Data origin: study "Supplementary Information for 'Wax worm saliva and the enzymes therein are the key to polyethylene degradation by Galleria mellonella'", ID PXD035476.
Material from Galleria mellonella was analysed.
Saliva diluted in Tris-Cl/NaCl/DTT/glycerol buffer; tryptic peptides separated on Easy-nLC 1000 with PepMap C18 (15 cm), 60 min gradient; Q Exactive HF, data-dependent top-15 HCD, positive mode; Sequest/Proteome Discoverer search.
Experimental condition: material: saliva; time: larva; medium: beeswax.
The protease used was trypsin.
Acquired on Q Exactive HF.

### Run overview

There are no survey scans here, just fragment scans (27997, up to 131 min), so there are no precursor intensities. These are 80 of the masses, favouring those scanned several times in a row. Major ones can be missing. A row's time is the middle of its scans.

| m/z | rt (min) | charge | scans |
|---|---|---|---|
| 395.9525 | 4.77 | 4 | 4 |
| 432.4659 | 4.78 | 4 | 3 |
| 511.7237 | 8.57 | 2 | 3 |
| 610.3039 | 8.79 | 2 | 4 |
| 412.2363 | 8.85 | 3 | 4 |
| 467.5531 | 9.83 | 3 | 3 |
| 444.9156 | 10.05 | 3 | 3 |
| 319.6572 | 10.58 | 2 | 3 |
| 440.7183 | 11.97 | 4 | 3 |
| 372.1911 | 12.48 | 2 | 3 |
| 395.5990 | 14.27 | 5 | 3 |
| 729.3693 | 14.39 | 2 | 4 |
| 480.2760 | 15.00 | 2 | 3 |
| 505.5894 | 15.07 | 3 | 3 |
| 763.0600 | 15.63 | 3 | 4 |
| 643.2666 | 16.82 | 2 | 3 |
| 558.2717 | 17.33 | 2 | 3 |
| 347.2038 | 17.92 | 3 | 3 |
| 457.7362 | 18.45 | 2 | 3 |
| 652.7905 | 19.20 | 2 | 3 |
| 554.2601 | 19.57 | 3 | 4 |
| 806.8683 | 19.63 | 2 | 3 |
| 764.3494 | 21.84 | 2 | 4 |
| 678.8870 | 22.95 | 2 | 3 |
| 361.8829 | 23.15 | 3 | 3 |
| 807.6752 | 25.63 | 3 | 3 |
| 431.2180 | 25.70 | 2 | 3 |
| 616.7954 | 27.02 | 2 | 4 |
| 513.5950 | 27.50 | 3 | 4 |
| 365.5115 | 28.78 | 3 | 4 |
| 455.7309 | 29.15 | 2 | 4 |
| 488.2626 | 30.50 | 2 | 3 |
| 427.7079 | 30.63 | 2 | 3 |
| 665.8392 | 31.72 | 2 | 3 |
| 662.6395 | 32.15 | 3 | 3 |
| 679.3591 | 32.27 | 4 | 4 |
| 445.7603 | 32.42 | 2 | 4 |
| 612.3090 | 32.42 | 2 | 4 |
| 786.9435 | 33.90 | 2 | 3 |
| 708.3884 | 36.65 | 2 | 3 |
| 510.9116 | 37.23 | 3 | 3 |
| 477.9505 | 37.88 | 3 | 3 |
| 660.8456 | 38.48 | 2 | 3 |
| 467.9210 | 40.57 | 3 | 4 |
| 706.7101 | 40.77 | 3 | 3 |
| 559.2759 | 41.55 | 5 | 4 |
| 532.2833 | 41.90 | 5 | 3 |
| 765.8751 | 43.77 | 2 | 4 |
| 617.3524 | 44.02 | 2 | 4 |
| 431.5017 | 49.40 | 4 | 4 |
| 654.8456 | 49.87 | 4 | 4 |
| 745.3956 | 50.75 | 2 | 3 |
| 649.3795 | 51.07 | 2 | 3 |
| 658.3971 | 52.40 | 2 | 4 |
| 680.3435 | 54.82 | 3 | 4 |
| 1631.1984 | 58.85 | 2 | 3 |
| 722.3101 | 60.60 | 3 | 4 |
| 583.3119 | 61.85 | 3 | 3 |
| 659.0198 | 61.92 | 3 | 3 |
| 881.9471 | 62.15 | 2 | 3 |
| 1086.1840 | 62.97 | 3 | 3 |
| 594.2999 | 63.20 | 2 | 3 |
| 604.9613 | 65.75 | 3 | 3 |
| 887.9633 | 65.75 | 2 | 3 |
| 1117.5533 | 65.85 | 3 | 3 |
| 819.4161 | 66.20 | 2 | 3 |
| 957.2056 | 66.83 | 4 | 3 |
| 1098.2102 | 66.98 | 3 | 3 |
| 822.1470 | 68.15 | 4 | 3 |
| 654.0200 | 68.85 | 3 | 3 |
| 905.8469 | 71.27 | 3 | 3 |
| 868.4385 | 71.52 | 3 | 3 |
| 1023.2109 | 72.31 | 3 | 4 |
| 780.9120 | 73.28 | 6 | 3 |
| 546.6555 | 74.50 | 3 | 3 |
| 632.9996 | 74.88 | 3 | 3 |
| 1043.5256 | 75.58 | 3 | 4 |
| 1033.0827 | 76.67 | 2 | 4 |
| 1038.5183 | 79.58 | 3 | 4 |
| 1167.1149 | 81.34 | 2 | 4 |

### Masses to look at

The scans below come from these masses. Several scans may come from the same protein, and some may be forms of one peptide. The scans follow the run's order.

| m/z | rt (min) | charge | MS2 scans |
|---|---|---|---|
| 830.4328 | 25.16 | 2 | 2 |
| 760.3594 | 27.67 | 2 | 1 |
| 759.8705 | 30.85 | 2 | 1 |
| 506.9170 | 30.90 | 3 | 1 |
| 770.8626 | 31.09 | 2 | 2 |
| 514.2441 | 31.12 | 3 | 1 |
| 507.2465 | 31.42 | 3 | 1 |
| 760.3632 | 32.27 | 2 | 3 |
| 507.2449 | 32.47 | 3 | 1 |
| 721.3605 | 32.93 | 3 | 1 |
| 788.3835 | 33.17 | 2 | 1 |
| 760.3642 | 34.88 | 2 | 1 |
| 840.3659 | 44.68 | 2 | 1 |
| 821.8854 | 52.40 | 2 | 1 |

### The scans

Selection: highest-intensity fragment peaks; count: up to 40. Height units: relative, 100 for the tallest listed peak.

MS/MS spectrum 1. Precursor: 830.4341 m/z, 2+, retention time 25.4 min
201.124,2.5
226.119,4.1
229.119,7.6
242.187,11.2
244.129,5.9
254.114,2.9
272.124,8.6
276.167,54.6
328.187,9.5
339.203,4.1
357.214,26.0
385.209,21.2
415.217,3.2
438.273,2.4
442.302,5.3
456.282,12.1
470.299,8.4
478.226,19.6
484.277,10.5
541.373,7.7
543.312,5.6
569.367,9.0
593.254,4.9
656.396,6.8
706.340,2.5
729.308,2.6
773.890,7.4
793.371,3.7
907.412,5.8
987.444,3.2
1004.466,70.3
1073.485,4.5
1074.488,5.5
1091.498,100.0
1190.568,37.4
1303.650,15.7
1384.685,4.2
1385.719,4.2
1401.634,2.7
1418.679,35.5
What each peak is:
* 1091.498 = y10
* 1004.466 = y9
* 276.167 = y2
* 1190.568 = y11
* 1418.679 = y13
* 357.214 = b3
* 478.226 = y4
* 1303.650 = y12
* 456.282 = int. KDLV
* 242.187 = b2
* 328.187 = int. DLV
* 569.367 = b5
* 470.299 = b4
* 541.373 = a5
* 229.119 = int. DL
* 773.890 = y14 2+
* 656.396 = b6
* 244.129 = int. KD
* 907.412 = y8
* 1074.488 = y10-H2O iso1
* 442.302 = a4
* 593.254 = y5
* 1073.485 = y10-H2O
* 339.203 = b3-H2O
* 793.371 = y7
* 415.217 = int. DLVS
* 987.444 = y9-NH3
* 706.340 = y6
* 201.124 = int. SL
Suggested sequence: IKDLVSPNSLDSDTR
Match confidence: 0.99
Protein: Alaserpin isoform X7 (LOC113511617, A0A6J1WD23)

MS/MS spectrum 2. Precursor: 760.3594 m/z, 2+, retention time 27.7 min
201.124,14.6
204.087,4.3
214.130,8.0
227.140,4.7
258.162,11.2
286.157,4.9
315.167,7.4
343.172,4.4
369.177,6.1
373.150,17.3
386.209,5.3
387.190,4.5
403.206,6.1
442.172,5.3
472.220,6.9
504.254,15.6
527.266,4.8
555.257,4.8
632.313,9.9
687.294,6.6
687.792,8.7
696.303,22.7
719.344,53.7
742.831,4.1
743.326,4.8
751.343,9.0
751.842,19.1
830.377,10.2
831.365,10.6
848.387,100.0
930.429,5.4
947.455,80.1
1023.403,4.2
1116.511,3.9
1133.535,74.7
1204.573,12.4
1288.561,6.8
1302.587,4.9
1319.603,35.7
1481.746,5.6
What each peak is:
* 848.387 = y7
* 947.455 = y8
* 1133.535 = y9
* 719.344 = y6
* 1319.603 = y11
* 751.842 = prec-NH3 2+
* 373.150 = int. N(+0.98)AW
* 504.254 = y4
* 201.124 = b2
* 1204.573 = y10
* 258.162 = int. WV-CO
* 831.365 = y7-NH3
* 830.377 = y7-H2O
* 632.313 = y5
* 472.220 = int. N(+0.98)AWV
* 403.206 = y3
* 369.177 = b4-H2O
* 930.429 = y8-NH3
* 286.157 = int. WV
* 555.257 = b5-H2O
* 387.190 = b4
* 1116.511 = y9-NH3
Suggested sequence: SIN(+0.98)AWVESQTNNR
Match confidence: 0.98
Protein: Alaserpin isoform X7 (LOC113511617, A0A6J1WD23)

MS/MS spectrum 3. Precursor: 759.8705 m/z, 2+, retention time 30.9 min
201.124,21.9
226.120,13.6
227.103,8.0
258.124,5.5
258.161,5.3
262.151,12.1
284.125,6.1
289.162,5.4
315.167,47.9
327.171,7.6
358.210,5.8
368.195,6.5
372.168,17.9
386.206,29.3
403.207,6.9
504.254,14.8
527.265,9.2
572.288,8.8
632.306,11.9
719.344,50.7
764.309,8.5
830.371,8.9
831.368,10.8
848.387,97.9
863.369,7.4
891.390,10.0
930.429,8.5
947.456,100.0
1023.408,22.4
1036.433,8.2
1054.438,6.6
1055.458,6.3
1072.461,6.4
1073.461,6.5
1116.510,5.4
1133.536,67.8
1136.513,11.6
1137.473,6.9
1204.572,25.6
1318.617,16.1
Compared with scan 2, the neutral mass is about 0.98 Da lighter. The peaks in common include that scan's y3, y4, y5, y6, y7, y8, y9 and y10. Moved by the same mass: scan 2's b4 to 386.206, y11 to 1318.617.
What each peak is:
* 947.456 = y8
* 848.387 = y7
* 1133.536 = y9
* 719.344 = y6
* 315.167 = b3
* 386.206 = b4
* 1204.572 = y10
* 201.124 = b2
* 372.168 = int. NAW
* 1318.617 = y11
* 504.254 = y4
* 632.306 = y5
* 831.368 = y7-NH3
* 830.371 = y7-H2O
* 572.288 = b5
* 930.429 = y8-NH3
* 403.207 = y3
* 368.195 = b4-H2O
* 358.210 = a4
* 258.124 = int. AW
* 289.162 = y2
Suggested sequence: SINAWVESQTNNR
Match confidence: 0.99
Protein: Alaserpin isoform X7 (LOC113511617, A0A6J1WD23)

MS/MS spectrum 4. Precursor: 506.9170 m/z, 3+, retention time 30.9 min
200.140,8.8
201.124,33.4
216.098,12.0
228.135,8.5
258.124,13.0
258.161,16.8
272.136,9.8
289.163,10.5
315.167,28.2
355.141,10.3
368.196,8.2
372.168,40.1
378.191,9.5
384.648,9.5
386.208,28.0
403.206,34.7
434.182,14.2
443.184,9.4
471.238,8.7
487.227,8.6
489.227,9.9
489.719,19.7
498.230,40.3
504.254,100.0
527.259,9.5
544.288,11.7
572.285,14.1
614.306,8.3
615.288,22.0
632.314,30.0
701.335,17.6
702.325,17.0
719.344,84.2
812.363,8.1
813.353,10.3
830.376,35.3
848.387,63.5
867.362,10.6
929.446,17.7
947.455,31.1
Same neutral mass as scan 3, in a different charge state and at about the same time. Recurring here: that scan's b5, y2, y3, y4, y5, y6, y7 and y8.
What each peak is:
* 504.254 = y4
* 719.344 = y6
* 848.387 = y7
* 372.168 = int. NAW
* 830.376 = y7-H2O
* 403.206 = y3
* 201.124 = b2
* 947.455 = y8
* 632.314 = y5
* 315.167 = b3
* 386.208 = b4
* 615.288 = y5-NH3
* 929.446 = y8-H2O
* 701.335 = y6-H2O
* 702.325 = y6-NH3
* 572.285 = b5
* 258.124 = int. AW
* 216.098 = int. SQ
* 544.288 = a5
* 289.163 = y2
* 272.136 = y2-NH3
* 200.140 = int. IN-CO
* 471.238 = int. NAWV
* 487.227 = y4-NH3
* 228.135 = int. IN
* 614.306 = y5-H2O
* 368.196 = b4-H2O
Suggested sequence: SINAWVESQTNNR
Match confidence: 0.99
Protein: Alaserpin isoform X7 (LOC113511617, A0A6J1WD23)

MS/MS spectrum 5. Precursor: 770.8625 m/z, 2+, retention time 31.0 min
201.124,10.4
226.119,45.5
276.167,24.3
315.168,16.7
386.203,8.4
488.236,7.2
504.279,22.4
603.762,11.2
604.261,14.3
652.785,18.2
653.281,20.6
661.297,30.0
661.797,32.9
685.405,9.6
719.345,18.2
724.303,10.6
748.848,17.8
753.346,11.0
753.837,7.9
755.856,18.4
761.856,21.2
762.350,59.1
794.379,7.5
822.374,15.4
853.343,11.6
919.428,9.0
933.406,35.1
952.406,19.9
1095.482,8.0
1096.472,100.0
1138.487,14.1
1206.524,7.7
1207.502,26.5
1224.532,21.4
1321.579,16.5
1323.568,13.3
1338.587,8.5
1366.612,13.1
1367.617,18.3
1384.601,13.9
What each peak is:
* 762.350 = prec-NH3 2+
* 661.797 = y11-H2O 2+
* 761.856 = prec-H2O 2+
* 952.406 = y8-NH3
* 1367.617 = b12 iso1
* 719.345 = y6
* 315.168 = b3
* 822.374 = b7
* 1138.487 = y9-NH3
* 1323.568 = y11-NH3
* 1366.612 = b12
* 853.343 = y7-NH3
* 201.124 = b2
* 386.203 = b4
* 794.379 = a7
Suggested sequence: SINAWVESQTNNR, carrying a sodium ion in place of a proton (+21.982 Da) at an undetermined site
Match confidence: 0.40
Protein: Alaserpin isoform X7 (LOC113511617, A0A6J1WD23), if the peptide is right

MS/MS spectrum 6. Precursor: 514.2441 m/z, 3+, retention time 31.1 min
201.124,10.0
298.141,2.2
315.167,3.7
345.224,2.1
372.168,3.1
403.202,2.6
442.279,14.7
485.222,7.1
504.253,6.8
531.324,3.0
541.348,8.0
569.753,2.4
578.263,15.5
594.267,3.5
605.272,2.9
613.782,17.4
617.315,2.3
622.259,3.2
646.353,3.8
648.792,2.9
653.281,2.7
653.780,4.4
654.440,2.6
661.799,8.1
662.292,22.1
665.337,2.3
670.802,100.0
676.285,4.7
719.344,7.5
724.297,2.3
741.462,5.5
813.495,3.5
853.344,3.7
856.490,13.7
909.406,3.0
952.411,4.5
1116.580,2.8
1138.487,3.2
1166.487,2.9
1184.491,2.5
Compared with scan 4, the neutral mass is about 21.98 Da heavier. Recurring here: that scan's b2, b3, y3, y4 and y6.
What each peak is:
* 670.802 = y11 2+
* 662.292 = y11-NH3 2+
* 613.782 = y10 2+
* 578.263 = y9 2+
* 201.124 = b2
* 661.799 = y11-H2O 2+
* 719.344 = y6
* 485.222 = y8 2+
* 504.253 = y4
* 952.411 = y8-NH3
* 315.167 = b3
* 853.344 = y7-NH3
* 1138.487 = y9-NH3
* 372.168 = int. NAW
* 909.406 = b8
* 605.272 = y10-NH3 2+
* 403.202 = y3
* 569.753 = y9-NH3 2+
* 298.141 = b3-NH3
Suggested sequence: SINAWVESQTNNR and a sodium ion in place of a proton (+21.982 Da), position not fixed by the fragments
Match confidence: 0.90
Protein: Alaserpin isoform X7 (LOC113511617, A0A6J1WD23)

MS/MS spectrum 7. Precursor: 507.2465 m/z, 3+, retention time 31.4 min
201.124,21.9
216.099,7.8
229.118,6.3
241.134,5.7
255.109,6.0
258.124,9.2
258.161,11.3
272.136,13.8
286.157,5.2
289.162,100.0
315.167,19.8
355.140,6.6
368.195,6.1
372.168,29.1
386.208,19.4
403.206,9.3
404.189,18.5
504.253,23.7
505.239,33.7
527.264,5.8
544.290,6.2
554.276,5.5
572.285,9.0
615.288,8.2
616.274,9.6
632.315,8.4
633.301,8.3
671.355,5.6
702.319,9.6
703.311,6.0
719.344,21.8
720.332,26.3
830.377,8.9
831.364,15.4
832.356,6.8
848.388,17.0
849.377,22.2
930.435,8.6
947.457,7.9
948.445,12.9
Against scan 4, the neutral mass is about 0.99 Da heavier. Recurring here: scan 4's b2, b3, b4, b5 and y2. Shifted by that mass: scan 4's y3 to 404.189, y4 to 505.239, y5 to 633.301, y6 to 720.332, y7 to 849.377.
What each peak is:
* 289.162 = y2
* 505.239 = y4
* 372.168 = int. NAW
* 720.332 = y6
* 849.377 = y7
* 201.124 = b2
* 315.167 = b3
* 386.208 = b4
* 404.189 = y3
* 831.364 = y7-H2O
* 272.136 = y2-NH3
* 948.445 = y8
* 258.161 = int. WV-CO
* 616.274 = y5-NH3
* 702.319 = y6-H2O
* 258.124 = int. AW
* 572.285 = b5
* 930.435 = y8-H2O
* 633.301 = y5
* 615.288 = y5-H2O
* 216.099 = int. SQ
* 832.356 = y7-NH3
* 229.118 = int. VE
* 544.290 = a5
* 368.195 = b4-H2O
* 703.311 = y6-NH3
* 671.355 = b6
* 554.276 = b5-H2O
* 286.157 = int. WV
Suggested sequence: SINAWVESQTN(+0.98)NR
Match confidence: 0.98
Protein: Alaserpin isoform X7 (LOC113511617, A0A6J1WD23)

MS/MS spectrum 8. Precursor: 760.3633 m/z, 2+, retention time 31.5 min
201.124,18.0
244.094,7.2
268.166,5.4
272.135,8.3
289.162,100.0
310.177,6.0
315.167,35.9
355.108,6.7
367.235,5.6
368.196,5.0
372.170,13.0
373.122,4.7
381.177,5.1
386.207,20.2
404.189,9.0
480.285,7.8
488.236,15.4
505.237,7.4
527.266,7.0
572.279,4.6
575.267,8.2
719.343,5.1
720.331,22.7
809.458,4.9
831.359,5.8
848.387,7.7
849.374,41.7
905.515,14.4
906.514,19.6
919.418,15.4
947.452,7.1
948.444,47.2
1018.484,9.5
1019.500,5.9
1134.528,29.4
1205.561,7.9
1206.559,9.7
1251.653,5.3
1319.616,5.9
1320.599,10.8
Same neutral mass as scan 7, at another charge and at about the same time. The peaks in common include that scan's b4, b5, y2, y3, y4, y6, y7 and y8.
What each peak is:
* 289.162 = y2
* 948.444 = y8
* 849.374 = y7
* 315.167 = b3
* 1134.528 = y9
* 720.331 = y6
* 386.207 = b4
* 201.124 = b2
* 372.170 = int. NAW
* 1206.559 = y10 iso1
* 404.189 = y3
* 272.135 = y2-NH3
* 1205.561 = y10
* 505.237 = y4
* 1319.616 = y11
* 831.359 = y7-H2O
* 368.196 = b4-H2O
* 572.279 = b5
Suggested sequence: SINAWVESQTN(+0.98)NR
Match confidence: 0.99
Protein: Alaserpin isoform X7 (LOC113511617, A0A6J1WD23)

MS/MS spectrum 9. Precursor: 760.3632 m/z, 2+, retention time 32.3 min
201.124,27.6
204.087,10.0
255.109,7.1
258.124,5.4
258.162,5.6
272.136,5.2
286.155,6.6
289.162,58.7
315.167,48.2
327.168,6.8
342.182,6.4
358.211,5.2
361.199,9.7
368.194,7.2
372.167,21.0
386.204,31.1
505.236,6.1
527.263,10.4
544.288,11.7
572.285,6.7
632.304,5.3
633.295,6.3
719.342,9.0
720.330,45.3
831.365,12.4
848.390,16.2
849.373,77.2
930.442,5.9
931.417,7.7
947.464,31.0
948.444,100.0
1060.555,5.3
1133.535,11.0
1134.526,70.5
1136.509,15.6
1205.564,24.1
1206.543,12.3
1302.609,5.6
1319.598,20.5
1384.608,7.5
Same precursor as scan 8. The peaks in common include scan 8's y2, y4, y6, y7, y8, y9, y10 and y11.
What each peak is:
* 948.444 = y8
* 849.373 = y7
* 1134.526 = y9
* 289.162 = y2
* 315.167 = b3
* 720.330 = y6
* 386.204 = b4
* 201.124 = b2
* 1205.564 = y10
* 372.167 = int. NAW
* 1319.598 = y11
* 831.365 = y7-H2O
* 544.288 = a5
* 931.417 = y8-NH3
* 368.194 = b4-H2O
* 572.285 = b5
* 286.155 = int. WV
* 633.295 = y5
* 505.236 = y4
* 258.162 = int. WV-CO
* 258.124 = int. AW
* 358.211 = a4
* 272.136 = y2-NH3
Suggested sequence: SINAWVESQTN(+0.98)NR
Match confidence: 0.99
Protein: Alaserpin isoform X7 (LOC113511617, A0A6J1WD23)

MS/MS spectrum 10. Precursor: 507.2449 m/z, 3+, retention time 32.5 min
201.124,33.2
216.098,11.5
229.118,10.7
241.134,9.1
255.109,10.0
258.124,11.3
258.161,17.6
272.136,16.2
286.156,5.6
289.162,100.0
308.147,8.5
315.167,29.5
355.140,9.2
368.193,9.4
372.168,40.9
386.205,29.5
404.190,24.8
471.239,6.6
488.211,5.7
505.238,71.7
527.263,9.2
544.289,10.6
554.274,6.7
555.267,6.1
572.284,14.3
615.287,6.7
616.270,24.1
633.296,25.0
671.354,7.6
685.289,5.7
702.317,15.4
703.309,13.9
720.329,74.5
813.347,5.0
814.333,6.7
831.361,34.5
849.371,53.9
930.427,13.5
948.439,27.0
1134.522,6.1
The same neutral mass as scan 8, at another charge. Recurring here: that scan's b5, y2, y3, y4, y6, y7, y8 and y9.
What each peak is:
* 289.162 = y2
* 720.329 = y6
* 505.238 = y4
* 849.371 = y7
* 372.168 = int. NAW
* 831.361 = y7-H2O
* 201.124 = b2
* 315.167 = b3
* 386.205 = b4
* 948.439 = y8
* 633.296 = y5
* 404.190 = y3
* 616.270 = y5-NH3
* 258.161 = int. WV-CO
* 272.136 = y2-NH3
* 702.317 = y6-H2O
* 572.284 = b5
* 703.309 = y6-NH3
* 930.427 = y8-H2O
* 216.098 = int. SQ
* 258.124 = int. AW
* 229.118 = int. VE
* 544.289 = a5
* 368.193 = b4-H2O
* 308.147 = y5-H2O 2+
* 671.354 = b6
* 554.274 = b5-H2O
* 615.287 = y5-H2O
* 471.239 = int. NAWV
* 1134.522 = y9
* 488.211 = y4-NH3
* 286.156 = int. WV
Suggested sequence: SINAWVESQTN(+0.98)NR
Match confidence: 0.98
Protein: Alaserpin isoform X7 (LOC113511617, A0A6J1WD23)

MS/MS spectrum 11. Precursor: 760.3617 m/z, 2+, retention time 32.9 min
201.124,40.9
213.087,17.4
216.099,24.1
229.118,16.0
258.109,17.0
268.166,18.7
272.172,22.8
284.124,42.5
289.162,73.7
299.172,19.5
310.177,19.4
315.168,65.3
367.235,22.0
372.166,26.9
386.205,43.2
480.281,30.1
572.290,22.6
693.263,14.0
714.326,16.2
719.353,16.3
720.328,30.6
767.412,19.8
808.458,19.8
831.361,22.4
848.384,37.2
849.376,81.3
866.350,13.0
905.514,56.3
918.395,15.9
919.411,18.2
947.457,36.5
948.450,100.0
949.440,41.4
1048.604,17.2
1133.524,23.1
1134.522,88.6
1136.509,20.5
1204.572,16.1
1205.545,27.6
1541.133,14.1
Same precursor as scan 9. Recurring here: scan 9's b4, b5, y2, y6, y7, y8, y9 and y10.
What each peak is:
* 948.450 = y8
* 1134.522 = y9
* 849.376 = y7
* 289.162 = y2
* 315.168 = b3
* 386.205 = b4
* 201.124 = b2
* 720.328 = y6
* 1205.545 = y10
* 372.166 = int. NAW
* 216.099 = int. SQ
* 572.290 = b5
* 831.361 = y7-H2O
* 299.172 = int. INA
* 229.118 = int. VE
Suggested sequence: SINAWVESQTN(+0.98)NR
Match confidence: 0.95
Protein: Alaserpin isoform X7 (LOC113511617, A0A6J1WD23)

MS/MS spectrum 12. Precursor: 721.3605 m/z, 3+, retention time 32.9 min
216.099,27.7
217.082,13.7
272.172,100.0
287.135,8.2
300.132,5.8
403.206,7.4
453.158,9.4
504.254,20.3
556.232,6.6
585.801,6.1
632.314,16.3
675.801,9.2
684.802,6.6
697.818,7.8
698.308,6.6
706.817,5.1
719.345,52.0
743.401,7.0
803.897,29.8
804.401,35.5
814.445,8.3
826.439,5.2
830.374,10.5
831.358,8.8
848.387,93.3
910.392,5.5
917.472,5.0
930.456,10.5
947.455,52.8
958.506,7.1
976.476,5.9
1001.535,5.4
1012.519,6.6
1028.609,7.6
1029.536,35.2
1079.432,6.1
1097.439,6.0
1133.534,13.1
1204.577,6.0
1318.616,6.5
Compared with scan 4, the neutral mass is about 643.33 Da heavier. Shared peaks include that scan's y3, y4, y5, y6, y7 and y8. Moved by the same mass: that scan's b3 to 958.506 (b9 here), b4 to 1029.536 (b10 here).
What each peak is:
* 848.387 = y7
* 947.455 = y8
* 719.345 = y6
* 1029.536 = b10
* 216.099 = b2
* 504.254 = y4
* 632.314 = y5
* 217.082 = int. ES
* 1133.534 = y9
* 830.374 = y7-H2O
* 831.358 = y7-NH3
* 287.135 = b3
* 403.206 = y3
* 958.506 = b9
* 1318.616 = y11
* 1204.577 = y10
* 1001.535 = a10
* 826.439 = b8-H2O
Suggested sequence: SQATAK(+57.02)SINAWVESQTNNR
Match confidence: 0.70
Protein: Alaserpin isoform X7 (LOC113511617, A0A6J1WD23), if the peptide is right

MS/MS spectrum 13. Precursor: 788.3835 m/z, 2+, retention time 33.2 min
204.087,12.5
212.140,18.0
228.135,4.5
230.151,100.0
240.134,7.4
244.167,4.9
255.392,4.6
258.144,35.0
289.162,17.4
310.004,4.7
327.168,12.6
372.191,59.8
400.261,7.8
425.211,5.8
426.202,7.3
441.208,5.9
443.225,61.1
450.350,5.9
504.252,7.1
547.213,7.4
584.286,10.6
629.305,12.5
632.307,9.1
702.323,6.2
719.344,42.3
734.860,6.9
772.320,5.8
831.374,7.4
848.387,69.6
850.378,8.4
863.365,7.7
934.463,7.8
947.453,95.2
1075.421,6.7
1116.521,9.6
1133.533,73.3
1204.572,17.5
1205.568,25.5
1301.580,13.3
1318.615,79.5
Compared with scan 4, this peptide measures about 57.02 Da heavier. The peaks in common include scan 4's y2, y4, y5, y6, y7 and y8. Moved by the same mass: scan 4's b2 to 258.144, b3 to 372.191, b4 to 443.225, b5 to 629.305.
What each peak is:
* 230.151 = a2
* 947.453 = y8
* 1318.615 = y11
* 1133.533 = y9
* 848.387 = y7
* 443.225 = b4
* 372.191 = b3
* 719.344 = y6
* 258.144 = b2
* 1205.568 = y10 iso1
* 1204.572 = y10
* 289.162 = y2
* 1301.580 = y11-NH3
* 629.305 = b5
* 632.307 = y5
* 240.134 = b2-H2O
* 426.202 = b4-NH3
* 504.252 = y4
* 702.323 = y6-NH3
* 425.211 = b4-H2O
* 228.135 = int. IN
Suggested sequence: (+57.02)-SINAWVESQTNNR
Match confidence: 0.70
Protein: Alaserpin isoform X7 (LOC113511617, A0A6J1WD23), if the peptide is right

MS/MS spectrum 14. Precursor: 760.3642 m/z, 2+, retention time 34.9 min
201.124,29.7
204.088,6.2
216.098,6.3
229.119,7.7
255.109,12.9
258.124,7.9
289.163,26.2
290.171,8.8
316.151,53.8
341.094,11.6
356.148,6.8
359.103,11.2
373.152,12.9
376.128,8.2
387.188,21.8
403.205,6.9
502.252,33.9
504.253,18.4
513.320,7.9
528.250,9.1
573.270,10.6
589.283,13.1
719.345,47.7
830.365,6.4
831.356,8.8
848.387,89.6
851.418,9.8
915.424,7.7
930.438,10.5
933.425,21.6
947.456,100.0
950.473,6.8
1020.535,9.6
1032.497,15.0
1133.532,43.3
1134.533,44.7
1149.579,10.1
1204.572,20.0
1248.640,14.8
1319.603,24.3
Same precursor as scan 8, but 3 min later. A modification may sit on another residue here, which would move the fragments between the two sites. The peaks in common include that scan's b2, y2 and y11.
What each peak is:
* 947.456 = y8
* 848.387 = y7
* 316.151 = b3
* 719.345 = y6
* 1134.533 = y9 iso1
* 1133.532 = y9
* 201.124 = b2
* 289.163 = y2
* 1319.603 = y11
* 387.188 = b4
* 1204.572 = y10
* 504.253 = y4
* 373.152 = int. N(+0.98)AW
* 573.270 = b5
* 930.438 = y8-NH3
* 831.356 = y7-NH3
* 258.124 = int. AW
* 229.119 = int. IN(+0.98)
* 403.205 = y3
* 216.098 = int. SQ
Suggested sequence: SIN(+0.98)AWVESQTNNR
Match confidence: 0.99
Protein: Alaserpin isoform X7 (LOC113511617, A0A6J1WD23)

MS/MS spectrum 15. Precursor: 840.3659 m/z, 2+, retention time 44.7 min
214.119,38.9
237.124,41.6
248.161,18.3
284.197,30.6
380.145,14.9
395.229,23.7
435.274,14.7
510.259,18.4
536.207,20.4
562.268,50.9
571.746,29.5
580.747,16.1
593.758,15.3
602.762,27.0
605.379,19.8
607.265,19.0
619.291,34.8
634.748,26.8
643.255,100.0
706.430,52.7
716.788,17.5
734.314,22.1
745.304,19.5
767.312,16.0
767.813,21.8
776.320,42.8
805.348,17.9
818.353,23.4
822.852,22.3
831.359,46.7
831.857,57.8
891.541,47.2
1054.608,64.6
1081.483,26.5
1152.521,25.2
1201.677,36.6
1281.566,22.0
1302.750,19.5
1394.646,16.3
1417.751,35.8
What each peak is:
* 831.857 = prec-NH3 2+
* 831.359 = prec-H2O 2+
* 214.119 = b2
* 602.762 = y10 2+
* 395.229 = y3
* 510.259 = y4
* 248.161 = y2
* 593.758 = y10-H2O 2+
Suggested sequence: NVFDSEVQNVDFTK, carrying a calcium ion in place of two protons (+37.947 Da) at an undetermined site
Match confidence: 0.40
Protein: Alaserpin isoform X7 (LOC113511617, A0A6J1WD23), if the peptide is right

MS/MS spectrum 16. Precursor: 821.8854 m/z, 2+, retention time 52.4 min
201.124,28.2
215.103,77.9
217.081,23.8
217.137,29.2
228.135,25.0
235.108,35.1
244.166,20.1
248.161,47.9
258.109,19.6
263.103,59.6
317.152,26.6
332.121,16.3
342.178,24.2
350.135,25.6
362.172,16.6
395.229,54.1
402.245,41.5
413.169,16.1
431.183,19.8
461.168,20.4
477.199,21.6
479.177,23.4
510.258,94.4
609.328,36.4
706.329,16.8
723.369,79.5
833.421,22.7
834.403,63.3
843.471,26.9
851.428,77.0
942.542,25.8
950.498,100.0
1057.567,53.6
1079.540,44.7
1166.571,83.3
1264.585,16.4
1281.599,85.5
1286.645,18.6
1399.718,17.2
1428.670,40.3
What each peak is:
* 950.498 = y8
* 510.258 = y4
* 1281.599 = y11
* 1166.571 = y10
* 723.369 = y6
* 215.103 = b2
* 851.428 = y7
* 834.403 = y7-NH3
* 263.103 = int. FD
* 395.229 = y3
* 248.161 = y2
* 1079.540 = y9
* 1428.670 = y12
* 609.328 = y5
* 235.108 = int. FD-CO
* 350.135 = int. FDS
* 228.135 = int. VQ
* 342.178 = int. VQN
* 217.081 = int. SE
* 479.177 = int. FDSE
* 833.421 = y7-H2O
* 477.199 = b4
* 362.172 = b3
Suggested sequence: N(+0.98)VFDSEVQNVDFTK
Match confidence: 0.95
Protein: Alaserpin isoform X7 (LOC113511617, A0A6J1WD23)

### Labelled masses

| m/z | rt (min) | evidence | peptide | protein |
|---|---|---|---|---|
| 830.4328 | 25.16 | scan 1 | IKDLVSPNSLDSDTR | Alaserpin isoform X7 (A0A6J1WD23) |
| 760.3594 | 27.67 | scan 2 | SIN(+0.98)AWVESQTNNR | Alaserpin isoform X7 (A0A6J1WD23) |
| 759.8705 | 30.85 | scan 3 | SINAWVESQTNNR | Alaserpin isoform X7 (A0A6J1WD23) |
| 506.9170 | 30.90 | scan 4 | SINAWVESQTNNR | Alaserpin isoform X7 (A0A6J1WD23) |
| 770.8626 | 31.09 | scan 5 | SINAWVESQTNNR with a sodium ion in place of a proton (+21.982 Da) (unlocalised) (only a guess) | Alaserpin isoform X7 (A0A6J1WD23), if the peptide is right |
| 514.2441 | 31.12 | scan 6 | SINAWVESQTNNR and a sodium ion in place of a proton (+21.982 Da), position not fixed by the fragments | Alaserpin isoform X7 (A0A6J1WD23) |
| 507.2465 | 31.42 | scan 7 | SINAWVESQTN(+0.98)NR | Alaserpin isoform X7 (A0A6J1WD23) |
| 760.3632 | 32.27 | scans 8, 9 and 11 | SINAWVESQTN(+0.98)NR | Alaserpin isoform X7 (A0A6J1WD23) |
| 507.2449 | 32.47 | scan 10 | SINAWVESQTN(+0.98)NR | Alaserpin isoform X7 (A0A6J1WD23) |
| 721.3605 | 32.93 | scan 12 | SQATAK(+57.02)SINAWVESQTNNR (uncertain) | Alaserpin isoform X7 (A0A6J1WD23), if the peptide is right |
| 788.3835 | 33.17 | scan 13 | (+57.02)-SINAWVESQTNNR (uncertain) | Alaserpin isoform X7 (A0A6J1WD23), if the peptide is right |
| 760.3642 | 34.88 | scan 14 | SIN(+0.98)AWVESQTNNR | Alaserpin isoform X7 (A0A6J1WD23) |
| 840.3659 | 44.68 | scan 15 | NVFDSEVQNVDFTK and a calcium ion in place of two protons (+37.947 Da), position not fixed by the fragments (only a guess) | Alaserpin isoform X7 (A0A6J1WD23), if the peptide is right |
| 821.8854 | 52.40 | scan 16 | N(+0.98)VFDSEVQNVDFTK | Alaserpin isoform X7 (A0A6J1WD23) |

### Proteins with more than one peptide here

- Scans 1, 2, 3, 4, 6, 7, 8, 9, 10, 11, 14 and 16: 3 peptides of Alaserpin isoform X7 (LOC113511617, A0A6J1WD23). These scans cover residues 132-145 and 152-179 of its 396 residues. Scans 5, 12, 13 and 15 may belong here too.